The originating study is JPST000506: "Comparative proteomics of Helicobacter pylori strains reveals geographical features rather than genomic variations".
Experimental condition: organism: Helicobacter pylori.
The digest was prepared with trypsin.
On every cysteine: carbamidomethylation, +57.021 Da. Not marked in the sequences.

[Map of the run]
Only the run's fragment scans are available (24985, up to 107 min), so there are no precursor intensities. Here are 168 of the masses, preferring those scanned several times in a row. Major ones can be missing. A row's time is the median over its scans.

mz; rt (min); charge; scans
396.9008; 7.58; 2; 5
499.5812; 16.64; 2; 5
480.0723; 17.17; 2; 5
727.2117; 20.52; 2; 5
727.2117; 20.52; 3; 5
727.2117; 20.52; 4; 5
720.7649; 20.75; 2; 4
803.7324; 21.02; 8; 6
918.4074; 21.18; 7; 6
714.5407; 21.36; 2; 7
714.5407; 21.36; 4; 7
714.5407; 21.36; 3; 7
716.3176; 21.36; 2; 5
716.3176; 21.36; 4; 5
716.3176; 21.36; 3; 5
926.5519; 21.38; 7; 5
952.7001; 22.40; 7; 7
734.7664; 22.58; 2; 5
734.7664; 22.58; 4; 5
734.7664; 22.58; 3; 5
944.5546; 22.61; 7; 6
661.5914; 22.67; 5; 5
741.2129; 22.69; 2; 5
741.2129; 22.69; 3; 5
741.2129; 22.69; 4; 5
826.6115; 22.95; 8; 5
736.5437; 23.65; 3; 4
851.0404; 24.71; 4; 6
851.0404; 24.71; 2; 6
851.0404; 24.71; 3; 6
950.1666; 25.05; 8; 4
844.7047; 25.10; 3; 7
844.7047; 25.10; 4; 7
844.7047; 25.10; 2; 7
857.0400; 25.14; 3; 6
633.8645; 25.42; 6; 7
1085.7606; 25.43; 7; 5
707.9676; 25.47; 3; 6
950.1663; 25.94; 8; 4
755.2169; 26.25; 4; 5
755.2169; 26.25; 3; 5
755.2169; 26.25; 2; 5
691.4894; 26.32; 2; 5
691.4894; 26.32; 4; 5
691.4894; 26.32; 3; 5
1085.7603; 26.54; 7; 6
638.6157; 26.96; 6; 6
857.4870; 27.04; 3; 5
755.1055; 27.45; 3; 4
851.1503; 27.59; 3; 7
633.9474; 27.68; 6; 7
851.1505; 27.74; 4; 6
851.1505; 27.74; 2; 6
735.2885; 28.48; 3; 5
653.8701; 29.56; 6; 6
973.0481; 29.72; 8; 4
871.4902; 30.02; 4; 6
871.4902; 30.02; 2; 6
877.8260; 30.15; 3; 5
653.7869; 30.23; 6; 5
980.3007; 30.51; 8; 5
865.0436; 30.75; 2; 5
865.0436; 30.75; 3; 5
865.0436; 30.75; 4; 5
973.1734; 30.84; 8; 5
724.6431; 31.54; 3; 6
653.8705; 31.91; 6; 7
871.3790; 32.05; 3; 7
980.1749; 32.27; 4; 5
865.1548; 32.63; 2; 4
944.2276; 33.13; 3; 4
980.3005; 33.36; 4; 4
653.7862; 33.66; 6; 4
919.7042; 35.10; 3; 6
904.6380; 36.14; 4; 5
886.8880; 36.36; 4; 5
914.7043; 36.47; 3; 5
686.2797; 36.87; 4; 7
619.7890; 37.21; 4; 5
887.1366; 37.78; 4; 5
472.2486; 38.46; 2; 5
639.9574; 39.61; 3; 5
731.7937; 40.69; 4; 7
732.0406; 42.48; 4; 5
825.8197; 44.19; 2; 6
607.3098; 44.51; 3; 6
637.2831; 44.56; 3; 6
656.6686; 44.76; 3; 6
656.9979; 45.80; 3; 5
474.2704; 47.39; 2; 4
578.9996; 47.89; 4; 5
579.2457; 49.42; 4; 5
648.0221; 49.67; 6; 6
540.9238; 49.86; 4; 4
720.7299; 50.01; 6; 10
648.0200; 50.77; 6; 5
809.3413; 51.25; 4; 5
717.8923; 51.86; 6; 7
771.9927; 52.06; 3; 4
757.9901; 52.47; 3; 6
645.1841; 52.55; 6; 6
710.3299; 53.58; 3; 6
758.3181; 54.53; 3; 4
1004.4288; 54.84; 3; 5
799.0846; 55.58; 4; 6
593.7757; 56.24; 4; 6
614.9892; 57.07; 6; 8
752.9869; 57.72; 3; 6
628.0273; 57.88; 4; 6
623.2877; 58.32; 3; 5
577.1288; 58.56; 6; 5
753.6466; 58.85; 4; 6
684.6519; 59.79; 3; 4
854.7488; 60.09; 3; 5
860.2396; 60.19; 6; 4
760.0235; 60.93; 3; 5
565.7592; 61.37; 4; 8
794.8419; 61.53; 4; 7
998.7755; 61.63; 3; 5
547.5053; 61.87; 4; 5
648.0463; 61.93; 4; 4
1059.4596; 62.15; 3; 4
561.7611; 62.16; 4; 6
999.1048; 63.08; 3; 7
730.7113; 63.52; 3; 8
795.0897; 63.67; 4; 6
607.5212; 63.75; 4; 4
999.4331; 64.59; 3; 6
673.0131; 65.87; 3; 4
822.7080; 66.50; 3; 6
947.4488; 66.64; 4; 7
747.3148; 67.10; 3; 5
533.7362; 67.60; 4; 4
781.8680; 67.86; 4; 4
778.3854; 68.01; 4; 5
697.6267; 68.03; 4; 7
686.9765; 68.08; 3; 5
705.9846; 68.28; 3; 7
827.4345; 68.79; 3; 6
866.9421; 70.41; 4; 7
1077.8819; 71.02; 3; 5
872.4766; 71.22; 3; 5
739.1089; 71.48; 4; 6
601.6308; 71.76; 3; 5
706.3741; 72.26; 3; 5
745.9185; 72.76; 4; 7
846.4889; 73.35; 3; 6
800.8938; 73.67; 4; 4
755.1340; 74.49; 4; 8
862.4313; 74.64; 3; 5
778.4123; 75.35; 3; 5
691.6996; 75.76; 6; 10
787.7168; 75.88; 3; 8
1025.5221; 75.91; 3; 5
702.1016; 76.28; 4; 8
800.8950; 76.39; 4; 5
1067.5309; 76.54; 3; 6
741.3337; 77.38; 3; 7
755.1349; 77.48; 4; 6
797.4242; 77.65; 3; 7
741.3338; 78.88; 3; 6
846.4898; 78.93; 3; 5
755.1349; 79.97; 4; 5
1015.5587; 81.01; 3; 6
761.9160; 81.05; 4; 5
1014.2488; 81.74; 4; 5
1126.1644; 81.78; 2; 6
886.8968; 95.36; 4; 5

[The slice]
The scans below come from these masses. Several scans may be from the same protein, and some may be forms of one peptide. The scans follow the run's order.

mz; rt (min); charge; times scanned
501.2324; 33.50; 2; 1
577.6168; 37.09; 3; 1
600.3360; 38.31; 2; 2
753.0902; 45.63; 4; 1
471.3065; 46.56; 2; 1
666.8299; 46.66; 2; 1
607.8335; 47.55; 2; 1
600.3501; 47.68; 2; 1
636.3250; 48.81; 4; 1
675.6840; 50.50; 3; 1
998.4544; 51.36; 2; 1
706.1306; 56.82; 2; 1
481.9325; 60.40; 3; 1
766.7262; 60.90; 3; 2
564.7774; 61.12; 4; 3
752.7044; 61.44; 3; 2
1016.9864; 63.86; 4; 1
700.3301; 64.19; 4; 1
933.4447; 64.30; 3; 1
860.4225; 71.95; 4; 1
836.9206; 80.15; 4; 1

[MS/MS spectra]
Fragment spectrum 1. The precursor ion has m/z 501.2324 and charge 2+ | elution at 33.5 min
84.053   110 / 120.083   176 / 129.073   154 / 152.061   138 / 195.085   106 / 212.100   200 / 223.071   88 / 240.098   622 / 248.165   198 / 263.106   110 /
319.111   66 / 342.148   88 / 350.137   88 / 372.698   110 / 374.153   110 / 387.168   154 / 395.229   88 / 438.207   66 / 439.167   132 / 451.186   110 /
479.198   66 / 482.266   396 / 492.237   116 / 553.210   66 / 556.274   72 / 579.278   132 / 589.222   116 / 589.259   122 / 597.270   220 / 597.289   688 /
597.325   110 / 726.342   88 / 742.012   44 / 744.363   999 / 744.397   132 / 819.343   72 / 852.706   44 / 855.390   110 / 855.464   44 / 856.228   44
Fragment assignments:
m/z 120.08: immonium F
m/z 240.10: b2-H2O
m/z 248.17: y2
m/z 263.11: int. FD
m/z 350.14: int. FDS
m/z 387.17: b3-H2O
m/z 395.23: y3
m/z 451.19: int. DSFT
m/z 482.27: y4
m/z 492.24: precursor-H2O++
m/z 579.28: y5-H2O
m/z 589.22: b5-H2O
m/z 597.29: y5
m/z 726.34: y6-H2O
m/z 744.36: y6
m/z 855.39: y7-NH3
Match: EQFDSFTK 99%

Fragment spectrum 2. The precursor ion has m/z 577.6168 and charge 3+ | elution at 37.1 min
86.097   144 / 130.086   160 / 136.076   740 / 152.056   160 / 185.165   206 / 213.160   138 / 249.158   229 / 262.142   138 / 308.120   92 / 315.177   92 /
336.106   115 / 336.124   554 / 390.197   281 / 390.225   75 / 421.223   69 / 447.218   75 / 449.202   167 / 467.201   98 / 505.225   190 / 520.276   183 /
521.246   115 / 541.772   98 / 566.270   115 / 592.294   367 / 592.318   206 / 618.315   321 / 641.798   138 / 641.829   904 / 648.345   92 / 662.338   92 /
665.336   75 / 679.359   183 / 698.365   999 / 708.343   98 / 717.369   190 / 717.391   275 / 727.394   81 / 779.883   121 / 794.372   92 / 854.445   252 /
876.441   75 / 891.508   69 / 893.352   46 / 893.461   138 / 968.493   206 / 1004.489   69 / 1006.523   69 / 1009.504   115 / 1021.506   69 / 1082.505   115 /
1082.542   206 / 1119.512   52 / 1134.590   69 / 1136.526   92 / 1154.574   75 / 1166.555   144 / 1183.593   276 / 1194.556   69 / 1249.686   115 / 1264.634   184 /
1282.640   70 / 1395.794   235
Fragment assignments:
m/z 86.10: immonium L/I
m/z 130.09: y1-NH3
m/z 136.08: immonium Y
m/z 185.17: int. IV-CO
m/z 213.16: int. IV
m/z 262.14: y2
m/z 308.12: a3
m/z 336.12: b3
m/z 390.20: y4
m/z 449.20: b4
m/z 467.20: int. TNNH
m/z 505.23: y5
m/z 541.77: y10++
m/z 592.29: y11++
m/z 618.32: y6
m/z 641.83: y12++
m/z 662.34: b12-H2O++
m/z 698.37: y13++
m/z 717.37: y7
m/z 779.88: y14++
m/z 854.45: y8
m/z 968.49: y9
m/z 1082.51: y10
m/z 1166.56: y11-NH3
m/z 1183.59: y11
m/z 1264.63: y12-H2O
m/z 1282.64: y12
Match: DGYIVTNNHVIDGADK 99%

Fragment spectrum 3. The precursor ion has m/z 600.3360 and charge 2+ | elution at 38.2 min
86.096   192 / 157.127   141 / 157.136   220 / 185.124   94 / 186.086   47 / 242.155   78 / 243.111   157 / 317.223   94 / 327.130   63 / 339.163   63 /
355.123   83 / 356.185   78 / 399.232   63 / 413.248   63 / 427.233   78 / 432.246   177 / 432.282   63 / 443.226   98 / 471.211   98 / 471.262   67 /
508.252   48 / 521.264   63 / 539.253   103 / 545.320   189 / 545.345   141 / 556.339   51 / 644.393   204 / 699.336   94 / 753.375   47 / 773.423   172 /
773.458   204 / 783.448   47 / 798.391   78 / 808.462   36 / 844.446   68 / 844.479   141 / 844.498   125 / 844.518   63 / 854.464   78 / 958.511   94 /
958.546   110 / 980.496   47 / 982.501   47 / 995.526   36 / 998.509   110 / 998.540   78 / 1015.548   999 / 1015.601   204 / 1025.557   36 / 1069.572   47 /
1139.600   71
Fragment assignments:
m/z 86.10: immonium L/I
m/z 157.14: a2
m/z 186.09: int. NA
m/z 243.11: int. GNA
m/z 317.22: y3
m/z 339.16: b4-NH3
m/z 427.23: b5
m/z 432.25: y4
m/z 539.25: b6-NH3
m/z 545.32: y5
m/z 644.39: y6
m/z 844.48: y8
m/z 958.51: y9
m/z 982.50: b10
m/z 998.51: y10-NH3
m/z 1015.55: y10
Match: AIGNAEVIDVAK 99%

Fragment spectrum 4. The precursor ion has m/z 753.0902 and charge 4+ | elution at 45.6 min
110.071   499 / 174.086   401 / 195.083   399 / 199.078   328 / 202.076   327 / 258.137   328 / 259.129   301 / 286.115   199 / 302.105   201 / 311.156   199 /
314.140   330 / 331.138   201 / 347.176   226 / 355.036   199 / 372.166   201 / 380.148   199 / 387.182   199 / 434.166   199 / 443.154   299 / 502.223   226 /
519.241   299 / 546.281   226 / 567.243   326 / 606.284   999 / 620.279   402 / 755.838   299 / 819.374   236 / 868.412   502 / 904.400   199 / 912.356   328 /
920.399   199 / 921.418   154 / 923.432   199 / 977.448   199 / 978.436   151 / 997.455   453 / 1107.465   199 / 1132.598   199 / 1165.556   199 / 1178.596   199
Fragment assignments:
m/z 110.07: immonium H
m/z 259.13: y2-NH3
m/z 372.17: b3-H2O
m/z 387.18: y3-H2O
m/z 502.22: y4-NH3
m/z 519.24: y4
m/z 606.28: y5
m/z 620.28: y10++
m/z 868.41: y7
m/z 997.46: y8
Match: ELM(ox)QEEIVHADENSEEIEYVSNEEK 60%

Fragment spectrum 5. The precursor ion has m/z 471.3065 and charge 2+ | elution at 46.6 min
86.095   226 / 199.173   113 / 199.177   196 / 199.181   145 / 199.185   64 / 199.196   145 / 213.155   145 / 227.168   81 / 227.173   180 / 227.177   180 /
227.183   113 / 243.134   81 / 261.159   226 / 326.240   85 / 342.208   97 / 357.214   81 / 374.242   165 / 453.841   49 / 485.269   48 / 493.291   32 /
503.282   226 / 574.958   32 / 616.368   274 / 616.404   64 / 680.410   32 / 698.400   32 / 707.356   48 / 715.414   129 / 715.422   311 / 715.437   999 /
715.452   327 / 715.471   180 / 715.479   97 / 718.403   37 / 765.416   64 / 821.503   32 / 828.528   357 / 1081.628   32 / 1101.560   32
Fragment assignments:
m/z 86.10: immonium L/I
m/z 199.18: a2
m/z 227.18: b2
m/z 243.13: int. IE
m/z 261.16: y2
m/z 326.24: b3
m/z 357.21: y3-NH3
m/z 374.24: y3
m/z 485.27: y4-H2O
m/z 503.28: y4
m/z 616.37: y5
m/z 698.40: y6-NH3
m/z 715.44: y6
m/z 828.53: y7
Match: ILVIELNK 99%

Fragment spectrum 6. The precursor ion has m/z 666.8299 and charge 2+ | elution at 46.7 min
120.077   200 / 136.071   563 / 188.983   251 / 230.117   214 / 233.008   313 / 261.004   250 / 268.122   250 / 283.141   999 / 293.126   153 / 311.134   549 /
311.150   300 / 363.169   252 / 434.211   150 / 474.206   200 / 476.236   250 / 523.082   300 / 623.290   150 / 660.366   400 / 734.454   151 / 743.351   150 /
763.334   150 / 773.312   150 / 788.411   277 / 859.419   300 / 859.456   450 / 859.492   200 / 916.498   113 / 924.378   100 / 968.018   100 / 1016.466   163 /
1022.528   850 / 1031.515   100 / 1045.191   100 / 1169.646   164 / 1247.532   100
Fragment assignments:
m/z 283.14: a2
m/z 293.13: b2-H2O
m/z 311.13: b2
m/z 363.17: int. YAQ
m/z 474.21: b3
m/z 476.24: y4
m/z 660.37: y6
m/z 788.41: y7
m/z 859.46: y8
m/z 1022.53: y9
Match: YFYAQAIDDVK 99%

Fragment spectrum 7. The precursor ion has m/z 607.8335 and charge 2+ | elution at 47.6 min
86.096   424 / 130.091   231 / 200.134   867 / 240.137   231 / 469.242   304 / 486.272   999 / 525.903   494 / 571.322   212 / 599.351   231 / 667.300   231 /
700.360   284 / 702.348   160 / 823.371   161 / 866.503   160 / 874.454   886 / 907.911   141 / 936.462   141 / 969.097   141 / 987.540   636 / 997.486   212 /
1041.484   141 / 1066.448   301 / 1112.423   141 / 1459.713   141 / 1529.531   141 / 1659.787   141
Fragment assignments:
m/z 86.10: immonium L/I
m/z 469.24: y4-NH3
m/z 486.27: y4
m/z 599.35: y5
m/z 874.45: y8
m/z 987.54: y9
Match: NLIGSMLPNQK 90%

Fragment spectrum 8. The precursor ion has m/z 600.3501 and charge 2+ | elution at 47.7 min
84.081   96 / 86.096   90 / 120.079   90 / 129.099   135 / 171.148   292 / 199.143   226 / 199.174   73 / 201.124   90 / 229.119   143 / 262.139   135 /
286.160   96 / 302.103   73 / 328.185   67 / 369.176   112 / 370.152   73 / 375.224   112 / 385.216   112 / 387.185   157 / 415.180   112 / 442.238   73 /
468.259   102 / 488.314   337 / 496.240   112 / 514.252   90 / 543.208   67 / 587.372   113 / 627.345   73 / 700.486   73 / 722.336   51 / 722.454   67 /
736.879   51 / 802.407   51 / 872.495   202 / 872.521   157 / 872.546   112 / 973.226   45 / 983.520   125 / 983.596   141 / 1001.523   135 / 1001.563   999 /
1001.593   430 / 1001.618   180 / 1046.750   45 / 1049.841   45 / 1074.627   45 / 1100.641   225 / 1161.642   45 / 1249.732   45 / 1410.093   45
Fragment assignments:
m/z 84.08: immonium K-NH3
m/z 86.10: immonium L/I
m/z 171.15: a2
m/z 199.14: b2
m/z 201.12: int. VE-CO
m/z 229.12: int. VE
m/z 262.14: y2
m/z 328.19: b3
m/z 375.22: y3
m/z 415.18: int. EGDI
m/z 488.31: y4
m/z 587.37: y5
m/z 872.52: y8
m/z 1001.56: y9
m/z 1100.64: y10
Match: VVEGDIVLLDK 99%

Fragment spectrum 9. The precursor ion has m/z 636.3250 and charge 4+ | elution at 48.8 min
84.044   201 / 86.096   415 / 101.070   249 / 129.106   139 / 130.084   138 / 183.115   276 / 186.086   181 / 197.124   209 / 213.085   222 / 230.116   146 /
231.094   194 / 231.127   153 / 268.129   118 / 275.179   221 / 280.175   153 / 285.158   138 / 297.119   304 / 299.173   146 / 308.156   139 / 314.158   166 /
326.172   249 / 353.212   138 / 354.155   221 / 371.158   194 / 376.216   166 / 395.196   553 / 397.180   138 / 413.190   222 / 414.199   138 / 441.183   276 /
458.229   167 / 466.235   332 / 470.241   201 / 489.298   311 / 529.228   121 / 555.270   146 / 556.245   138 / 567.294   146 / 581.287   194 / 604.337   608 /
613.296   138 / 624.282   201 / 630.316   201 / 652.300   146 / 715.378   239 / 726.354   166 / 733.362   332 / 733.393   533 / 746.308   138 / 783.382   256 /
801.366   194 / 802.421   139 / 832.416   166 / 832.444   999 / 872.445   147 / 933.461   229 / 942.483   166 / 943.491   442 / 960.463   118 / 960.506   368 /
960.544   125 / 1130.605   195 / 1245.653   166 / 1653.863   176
Fragment assignments:
m/z 84.04: immonium E-H2O
m/z 86.10: immonium L/I
m/z 101.07: immonium Q
m/z 130.08: y1-NH3
m/z 213.09: b2-H2O
m/z 231.09: b2
m/z 299.17: int. GQL
m/z 326.17: b3-H2O
m/z 376.22: y3
m/z 489.30: y4
m/z 604.34: y5
m/z 630.32: b6
m/z 726.35: b7-H2O
m/z 733.36: y6
m/z 801.37: b8
m/z 832.44: y7
m/z 942.48: y8-H2O
m/z 943.49: y8-NH3
m/z 960.51: y8
m/z 1130.61: y10
m/z 1653.86: y15-NH3
Match: ETISAQNGAQGQLNGLQVEDLTQK 90%

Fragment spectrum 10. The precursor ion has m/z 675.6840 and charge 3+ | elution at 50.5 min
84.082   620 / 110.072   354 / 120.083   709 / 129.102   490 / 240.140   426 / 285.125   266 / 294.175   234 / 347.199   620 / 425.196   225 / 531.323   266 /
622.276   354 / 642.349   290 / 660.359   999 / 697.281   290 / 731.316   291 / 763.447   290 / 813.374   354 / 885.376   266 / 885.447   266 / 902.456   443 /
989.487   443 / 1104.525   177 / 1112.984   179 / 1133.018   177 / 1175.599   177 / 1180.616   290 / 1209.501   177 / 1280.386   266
Fragment assignments:
m/z 84.08: immonium K-NH3
m/z 120.08: immonium F
m/z 129.10: y1-H2O
m/z 347.20: y3
m/z 531.32: y5
m/z 642.35: y6-H2O
m/z 660.36: y6
m/z 763.45: b7
m/z 885.45: y9-NH3
m/z 902.46: y9
m/z 989.49: y10
m/z 1104.53: y11
m/z 1180.62: b12
Match: GKIGIFFGTDSGNAEAIAEK 90%

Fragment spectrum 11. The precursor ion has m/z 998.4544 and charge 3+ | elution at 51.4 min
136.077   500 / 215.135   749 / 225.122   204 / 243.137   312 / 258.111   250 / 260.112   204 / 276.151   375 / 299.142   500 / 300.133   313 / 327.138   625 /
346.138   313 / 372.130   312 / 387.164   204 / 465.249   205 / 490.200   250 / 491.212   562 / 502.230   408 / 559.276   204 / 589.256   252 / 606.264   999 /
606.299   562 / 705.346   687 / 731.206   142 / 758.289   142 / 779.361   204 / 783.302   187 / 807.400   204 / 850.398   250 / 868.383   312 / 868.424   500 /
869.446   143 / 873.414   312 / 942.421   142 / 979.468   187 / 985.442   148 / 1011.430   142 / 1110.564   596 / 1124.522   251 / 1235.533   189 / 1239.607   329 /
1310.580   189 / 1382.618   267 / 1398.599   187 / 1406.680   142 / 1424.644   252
Fragment assignments:
m/z 136.08: immonium Y
m/z 215.14: a2
m/z 225.12: b2-H2O
m/z 243.14: b2
m/z 276.15: y2
m/z 502.23: b4
m/z 589.26: y5-NH3
m/z 606.26: y5
m/z 705.35: y6
m/z 850.40: y7-H2O
m/z 873.41: b7
m/z 1011.43: y17++
m/z 1310.58: y22++
m/z 1424.64: b12
Match: ELMQEEIVHADENSEEIEYVSNEEK 90%

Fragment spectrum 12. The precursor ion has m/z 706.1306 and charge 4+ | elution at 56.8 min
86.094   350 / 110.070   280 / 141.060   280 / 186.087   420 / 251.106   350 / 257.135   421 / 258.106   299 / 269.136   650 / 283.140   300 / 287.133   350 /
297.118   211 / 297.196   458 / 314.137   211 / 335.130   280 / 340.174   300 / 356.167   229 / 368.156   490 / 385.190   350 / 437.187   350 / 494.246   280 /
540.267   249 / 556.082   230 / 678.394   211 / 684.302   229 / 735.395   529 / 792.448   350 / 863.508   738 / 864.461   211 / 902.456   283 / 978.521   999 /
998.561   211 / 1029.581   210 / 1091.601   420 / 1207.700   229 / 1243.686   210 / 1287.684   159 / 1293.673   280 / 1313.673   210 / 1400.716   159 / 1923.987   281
Fragment assignments:
m/z 297.12: b4-NH3
m/z 368.16: b5-NH3
m/z 385.19: b5
m/z 678.39: y5
m/z 792.45: y6
m/z 978.52: y8
m/z 998.56: y18++
m/z 1091.60: y9
Match: GAANASAGPGAVAGKLSFTTIDANDFLRK at M+1 60%

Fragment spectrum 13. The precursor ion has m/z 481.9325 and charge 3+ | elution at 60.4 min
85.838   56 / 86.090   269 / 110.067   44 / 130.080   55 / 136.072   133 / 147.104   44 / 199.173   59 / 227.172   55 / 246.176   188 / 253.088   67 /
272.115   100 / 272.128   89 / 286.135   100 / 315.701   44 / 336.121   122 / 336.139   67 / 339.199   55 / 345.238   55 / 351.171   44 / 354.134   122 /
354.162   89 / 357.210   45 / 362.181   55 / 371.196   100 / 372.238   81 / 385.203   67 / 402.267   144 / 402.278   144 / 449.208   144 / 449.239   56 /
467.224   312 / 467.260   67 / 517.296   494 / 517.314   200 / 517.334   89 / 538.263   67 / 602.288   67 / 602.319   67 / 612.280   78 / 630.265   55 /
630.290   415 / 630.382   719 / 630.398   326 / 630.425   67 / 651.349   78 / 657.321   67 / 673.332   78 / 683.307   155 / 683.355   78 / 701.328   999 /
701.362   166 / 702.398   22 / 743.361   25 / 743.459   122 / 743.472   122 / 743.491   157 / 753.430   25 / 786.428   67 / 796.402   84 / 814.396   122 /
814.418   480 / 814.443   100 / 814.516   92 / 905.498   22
Fragment assignments:
m/z 253.09: b2
m/z 315.70: y6++
m/z 351.17: b6++
m/z 354.13: b3
m/z 371.20: int. DGVV
m/z 372.24: y7++
m/z 402.27: y4
m/z 449.21: b4-H2O
m/z 449.24: int. TLYA
m/z 467.22: b4
m/z 517.30: y5
m/z 612.28: b5-H2O
m/z 630.29: b5
m/z 630.38: y6
m/z 673.33: a6
m/z 683.31: b6-H2O
m/z 701.33: b6
m/z 743.47: y7
m/z 796.40: b7-H2O
m/z 814.42: b7
m/z 814.52: y8
Match: DHTLYALIDGVVK 99%

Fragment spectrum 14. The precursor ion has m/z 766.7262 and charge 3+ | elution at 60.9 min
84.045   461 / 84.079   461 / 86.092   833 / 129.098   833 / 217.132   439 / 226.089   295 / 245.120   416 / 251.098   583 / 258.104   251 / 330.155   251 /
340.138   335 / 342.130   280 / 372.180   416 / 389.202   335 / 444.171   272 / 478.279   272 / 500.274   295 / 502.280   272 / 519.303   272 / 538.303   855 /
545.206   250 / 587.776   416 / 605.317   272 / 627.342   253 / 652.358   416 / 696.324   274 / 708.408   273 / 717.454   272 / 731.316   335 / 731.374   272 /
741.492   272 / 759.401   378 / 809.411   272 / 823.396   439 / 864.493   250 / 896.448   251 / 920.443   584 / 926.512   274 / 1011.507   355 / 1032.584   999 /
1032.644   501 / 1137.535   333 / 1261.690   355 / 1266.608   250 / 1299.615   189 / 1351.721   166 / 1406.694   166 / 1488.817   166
Fragment assignments:
m/z 84.05: immonium E-H2O
m/z 84.08: immonium K-NH3
m/z 251.10: a2
m/z 342.13: int. DEP
m/z 444.17: int. AQDE
m/z 538.30: y4
m/z 652.36: y5
m/z 823.40: b7
m/z 864.49: y7
m/z 920.44: b17-H2O++
m/z 1032.58: y9
m/z 1137.54: b10
Match: DYKPYGVAQDEPAVLNPFFK 90%

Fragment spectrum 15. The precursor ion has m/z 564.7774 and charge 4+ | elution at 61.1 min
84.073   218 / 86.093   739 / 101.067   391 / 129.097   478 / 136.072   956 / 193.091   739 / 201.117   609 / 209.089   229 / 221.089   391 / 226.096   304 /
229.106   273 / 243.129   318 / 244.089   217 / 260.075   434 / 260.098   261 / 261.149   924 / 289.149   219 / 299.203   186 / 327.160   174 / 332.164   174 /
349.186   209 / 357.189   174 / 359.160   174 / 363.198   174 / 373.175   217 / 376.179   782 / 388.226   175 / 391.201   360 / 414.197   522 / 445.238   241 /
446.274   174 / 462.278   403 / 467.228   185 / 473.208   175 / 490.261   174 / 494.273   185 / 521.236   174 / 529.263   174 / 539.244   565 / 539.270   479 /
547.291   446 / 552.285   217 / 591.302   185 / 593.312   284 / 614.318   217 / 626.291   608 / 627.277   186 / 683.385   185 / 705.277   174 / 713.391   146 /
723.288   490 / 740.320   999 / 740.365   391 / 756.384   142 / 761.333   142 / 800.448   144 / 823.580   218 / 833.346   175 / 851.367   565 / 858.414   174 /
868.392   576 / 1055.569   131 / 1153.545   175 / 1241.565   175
Fragment assignments:
m/z 221.09: b2
m/z 359.16: y3-NH3
m/z 376.18: y3
m/z 391.20: b4
m/z 414.20: int. GLQD
m/z 490.26: b5
m/z 521.24: y4-H2O
m/z 539.24: y4
m/z 547.29: b6
m/z 723.29: y6-NH3
m/z 740.32: y6
m/z 851.37: y7-NH3
m/z 868.39: y7
Match: GYLGVGLQDLSGDLQNSYDNK 90%

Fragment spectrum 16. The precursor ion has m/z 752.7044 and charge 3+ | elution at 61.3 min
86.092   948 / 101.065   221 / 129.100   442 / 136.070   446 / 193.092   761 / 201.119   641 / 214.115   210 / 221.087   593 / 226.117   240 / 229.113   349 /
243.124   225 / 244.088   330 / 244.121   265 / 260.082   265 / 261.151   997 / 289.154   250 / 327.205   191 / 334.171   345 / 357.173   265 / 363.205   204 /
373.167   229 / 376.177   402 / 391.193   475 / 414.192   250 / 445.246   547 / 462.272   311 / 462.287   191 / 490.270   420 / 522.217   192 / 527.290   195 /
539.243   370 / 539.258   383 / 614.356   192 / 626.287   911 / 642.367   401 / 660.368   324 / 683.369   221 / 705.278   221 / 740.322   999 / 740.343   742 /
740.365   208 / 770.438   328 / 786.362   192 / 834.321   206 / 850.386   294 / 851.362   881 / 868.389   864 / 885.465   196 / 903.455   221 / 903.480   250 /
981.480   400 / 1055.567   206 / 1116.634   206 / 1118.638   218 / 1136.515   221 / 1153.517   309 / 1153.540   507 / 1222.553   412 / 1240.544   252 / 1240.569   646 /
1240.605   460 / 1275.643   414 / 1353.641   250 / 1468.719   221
Same neutral mass as scan 15, at another charge and at about the same time. Recurring here: that scan's b4, b5, y3, y4, y6 and y7.
Fragment assignments:
m/z 261.15: y2
m/z 327.21: int. LGVG
m/z 334.17: b3
m/z 363.21: a4
m/z 376.18: y3
m/z 391.19: b4
m/z 462.27: a5
m/z 490.27: b5
m/z 522.22: y4-NH3
m/z 539.24: y4
m/z 626.29: y5
m/z 642.37: b7-H2O
m/z 660.37: b7
m/z 740.32: y6
m/z 850.39: y7-H2O
m/z 851.36: y7-NH3
m/z 868.39: y7
m/z 903.46: b9
m/z 981.48: y8
m/z 1153.52: y10
m/z 1222.55: y11-H2O
m/z 1240.54: y11
m/z 1275.64: b13
m/z 1353.64: y12
Match: GYLGVGLQDLSGDLQNSYDNK 99%

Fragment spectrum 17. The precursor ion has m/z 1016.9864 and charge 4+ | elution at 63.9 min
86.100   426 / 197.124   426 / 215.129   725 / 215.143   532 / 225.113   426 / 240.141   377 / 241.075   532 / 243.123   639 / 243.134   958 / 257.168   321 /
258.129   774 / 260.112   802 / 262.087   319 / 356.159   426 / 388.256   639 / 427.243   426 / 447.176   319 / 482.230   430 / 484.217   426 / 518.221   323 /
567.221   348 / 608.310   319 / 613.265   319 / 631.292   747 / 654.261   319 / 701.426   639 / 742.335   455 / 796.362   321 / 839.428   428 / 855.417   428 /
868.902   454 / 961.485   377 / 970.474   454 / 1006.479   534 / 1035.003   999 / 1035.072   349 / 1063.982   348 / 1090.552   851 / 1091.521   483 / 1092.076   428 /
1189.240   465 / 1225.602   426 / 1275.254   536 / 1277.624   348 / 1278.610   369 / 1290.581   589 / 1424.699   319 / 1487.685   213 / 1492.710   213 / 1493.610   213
Fragment assignments:
m/z 215.14: a2
m/z 243.13: b2
m/z 356.16: b3-H2O
m/z 388.26: y3
m/z 484.22: b4-H2O
m/z 613.27: b5-H2O
m/z 701.43: y6
m/z 961.49: y8
m/z 970.47: y16++
m/z 1035.00: y17++
m/z 1090.55: y9
m/z 1091.52: y18++
Match: ELMQEEIVHADENSEEIEYVSNEEKEEMLAEIQK 60%

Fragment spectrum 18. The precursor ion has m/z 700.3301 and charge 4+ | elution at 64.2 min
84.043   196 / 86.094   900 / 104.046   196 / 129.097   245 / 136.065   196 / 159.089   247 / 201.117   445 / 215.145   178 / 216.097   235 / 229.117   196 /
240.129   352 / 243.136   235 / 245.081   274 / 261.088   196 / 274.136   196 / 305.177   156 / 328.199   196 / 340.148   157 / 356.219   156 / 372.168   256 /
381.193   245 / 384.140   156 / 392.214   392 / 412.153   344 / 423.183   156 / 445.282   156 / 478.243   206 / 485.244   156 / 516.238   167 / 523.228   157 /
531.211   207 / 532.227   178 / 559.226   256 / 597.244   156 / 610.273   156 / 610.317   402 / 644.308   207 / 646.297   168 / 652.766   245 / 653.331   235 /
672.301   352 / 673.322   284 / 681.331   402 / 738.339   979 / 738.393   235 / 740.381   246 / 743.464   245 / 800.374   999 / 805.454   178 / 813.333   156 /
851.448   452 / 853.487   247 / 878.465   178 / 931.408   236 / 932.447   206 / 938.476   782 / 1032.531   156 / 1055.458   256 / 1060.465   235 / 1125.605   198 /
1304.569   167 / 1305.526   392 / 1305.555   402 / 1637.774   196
Fragment assignments:
m/z 86.09: immonium L/I
m/z 305.18: y3
m/z 392.21: y4
m/z 610.32: y13-H2O++
m/z 644.31: a6
m/z 652.77: b11++
m/z 672.30: b6
m/z 681.33: y7
m/z 738.34: y8
m/z 800.37: b7
m/z 851.45: y9
m/z 931.41: b8
m/z 938.48: y10
m/z 1060.47: b9
Match: CGGHFIQMEDEISGISVSLGASMSGTK 90%

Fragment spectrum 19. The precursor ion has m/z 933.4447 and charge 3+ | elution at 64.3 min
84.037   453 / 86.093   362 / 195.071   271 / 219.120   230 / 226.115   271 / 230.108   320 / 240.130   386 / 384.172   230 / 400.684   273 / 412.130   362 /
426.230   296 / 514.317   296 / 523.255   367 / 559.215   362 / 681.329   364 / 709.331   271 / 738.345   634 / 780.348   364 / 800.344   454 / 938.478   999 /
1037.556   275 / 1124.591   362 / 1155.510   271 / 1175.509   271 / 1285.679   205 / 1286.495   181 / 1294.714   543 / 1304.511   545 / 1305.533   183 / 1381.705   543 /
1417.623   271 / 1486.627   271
Same neutral mass as scan 18, at another charge and at about the same time. The peaks in common include that scan's y7, y8 and y10.
Fragment assignments:
m/z 400.68: b7++
m/z 523.26: y5
m/z 559.22: b5
m/z 681.33: y7
m/z 738.35: y8
m/z 800.34: b7
m/z 938.48: y10
m/z 1037.56: y11
m/z 1286.50: b11-H2O
m/z 1304.51: b11
m/z 1381.71: y15
m/z 1417.62: b12
m/z 1486.63: b13-H2O
Match: CGGHFIQMEDEISGISVSLGASMSGTK 90%

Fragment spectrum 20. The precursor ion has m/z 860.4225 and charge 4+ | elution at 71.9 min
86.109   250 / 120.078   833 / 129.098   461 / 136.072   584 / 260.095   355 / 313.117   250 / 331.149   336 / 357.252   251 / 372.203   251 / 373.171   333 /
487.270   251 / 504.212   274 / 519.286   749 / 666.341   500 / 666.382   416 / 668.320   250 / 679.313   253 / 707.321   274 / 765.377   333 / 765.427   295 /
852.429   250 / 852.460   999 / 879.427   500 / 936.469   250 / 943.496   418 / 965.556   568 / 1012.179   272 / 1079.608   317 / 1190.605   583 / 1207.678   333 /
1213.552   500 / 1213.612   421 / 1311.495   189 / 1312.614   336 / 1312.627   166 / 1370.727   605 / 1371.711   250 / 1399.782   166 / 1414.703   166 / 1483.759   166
Fragment assignments:
m/z 120.08: immonium F
m/z 373.17: int. SGLD
m/z 519.29: y5
m/z 666.34: y6
m/z 765.43: y7
m/z 852.46: y8
m/z 879.43: b8
m/z 1190.61: y11-NH3
m/z 1213.55: b11
m/z 1312.61: b12
m/z 1370.73: y12
m/z 1483.76: y13
Match: VTHPISEDYGNVFEYGM(ox)IYQNLSVFSGLDK 90%

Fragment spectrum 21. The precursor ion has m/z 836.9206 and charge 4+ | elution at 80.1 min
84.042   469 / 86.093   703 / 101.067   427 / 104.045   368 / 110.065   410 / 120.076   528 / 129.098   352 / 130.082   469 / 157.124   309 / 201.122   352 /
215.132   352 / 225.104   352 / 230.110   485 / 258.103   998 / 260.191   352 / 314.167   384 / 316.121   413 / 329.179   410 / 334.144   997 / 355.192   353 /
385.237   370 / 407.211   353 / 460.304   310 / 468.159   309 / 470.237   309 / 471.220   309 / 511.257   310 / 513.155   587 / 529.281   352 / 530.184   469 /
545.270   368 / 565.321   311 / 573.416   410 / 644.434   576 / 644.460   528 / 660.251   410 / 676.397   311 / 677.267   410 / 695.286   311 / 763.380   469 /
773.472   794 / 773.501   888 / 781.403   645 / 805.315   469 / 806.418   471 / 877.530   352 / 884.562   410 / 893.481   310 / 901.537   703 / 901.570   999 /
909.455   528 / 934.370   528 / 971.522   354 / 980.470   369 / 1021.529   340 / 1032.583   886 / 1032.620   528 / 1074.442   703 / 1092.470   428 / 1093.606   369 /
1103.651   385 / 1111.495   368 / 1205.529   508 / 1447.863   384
Fragment assignments:
m/z 460.30: y4
m/z 513.16: b5-NH3
m/z 530.18: b5
m/z 644.43: y6
m/z 773.47: y7
m/z 805.32: b7
m/z 901.54: y8
m/z 934.37: b8
m/z 1032.58: y9
m/z 1205.53: b11
Match: DGNQDFQESAIQSLQHVSEQAMQEAISLIK 90%

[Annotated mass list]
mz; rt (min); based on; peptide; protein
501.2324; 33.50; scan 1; EQFDSFTK; a variant or close relative of fldA
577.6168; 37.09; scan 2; DGYIVTNNHVIDGADK; DegQ family serine endoprotease (A0A293VDS8)
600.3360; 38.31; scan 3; AIGNAEVIDVAK; fldA
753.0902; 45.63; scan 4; ELM(ox)QEEIVHADENSEEIEYVSNEEK (uncertain); rpsB, if the peptide is right
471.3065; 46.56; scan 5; ILVIELNK; 2-oxoglutarate synthase subunit alpha (A0A7K1P0Y5)
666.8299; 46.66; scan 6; YFYAQAIDDVK; rplR
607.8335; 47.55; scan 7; NLIGSMLPNQK; a variant or close relative of DegQ family serine endoprotease (A0A293VDS8)
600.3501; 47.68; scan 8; VVEGDIVLLDK; rplU
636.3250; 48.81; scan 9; ETISAQNGAQGQLNGLQVEDLTQK; DegQ family serine endoprotease (A0A293VDS8)
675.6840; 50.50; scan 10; GKIGIFFGTDSGNAEAIAEK; fldA
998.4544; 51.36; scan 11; ELMQEEIVHADENSEEIEYVSNEEK; rpsB
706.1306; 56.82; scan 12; GAANASAGPGAVAGKLSFTTIDANDFLRK at M+1 (uncertain); TonB-dependent receptor (A0A7K1P045), if the peptide is right
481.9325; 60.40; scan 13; DHTLYALIDGVVK; rpmA
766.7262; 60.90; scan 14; DYKPYGVAQDEPAVLNPFFK; 2-oxoglutarate synthase subunit alpha (A0A7K1P0Y5)
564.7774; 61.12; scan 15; GYLGVGLQDLSGDLQNSYDNK; DegQ family serine endoprotease (A0A293VDS8)
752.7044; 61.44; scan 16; GYLGVGLQDLSGDLQNSYDNK; DegQ family serine endoprotease (A0A293VDS8)
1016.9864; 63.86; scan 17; ELMQEEIVHADENSEEIEYVSNEEKEEMLAEIQK (uncertain); rpsB, if the peptide is right
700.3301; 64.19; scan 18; CGGHFIQMEDEISGISVSLGASMSGTK; 2-oxoglutarate synthase subunit alpha (A0A7K1P0Y5)
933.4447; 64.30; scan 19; CGGHFIQMEDEISGISVSLGASMSGTK; 2-oxoglutarate synthase subunit alpha (A0A7K1P0Y5)
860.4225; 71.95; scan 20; VTHPISEDYGNVFEYGM(ox)IYQNLSVFSGLDK; TonB-dependent receptor (A0A7K1P045)
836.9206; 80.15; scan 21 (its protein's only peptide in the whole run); DGNQDFQESAIQSLQHVSEQAMQEAISLIK; Uncharacterized protein (A0A1A9HA58) (rests on one peptide)

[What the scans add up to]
- Scans 1, 3 and 10: 3 peptides of Flavodoxin (fldA, Q9ZK53) or of its close relatives.
- Scans 2, 7, 9, 15 and 16: 4 peptides of DegQ family serine endoprotease (HK440_03025, A0A293VDS8) or of its close relatives.
- Scans 5, 14, 18 and 19: 3 peptides of 2-oxoglutarate synthase subunit alpha (F7218_05775, A0A7K1P0Y5). These scans cover residues 46-72, 203-222 and 330-337 of its 375 residues.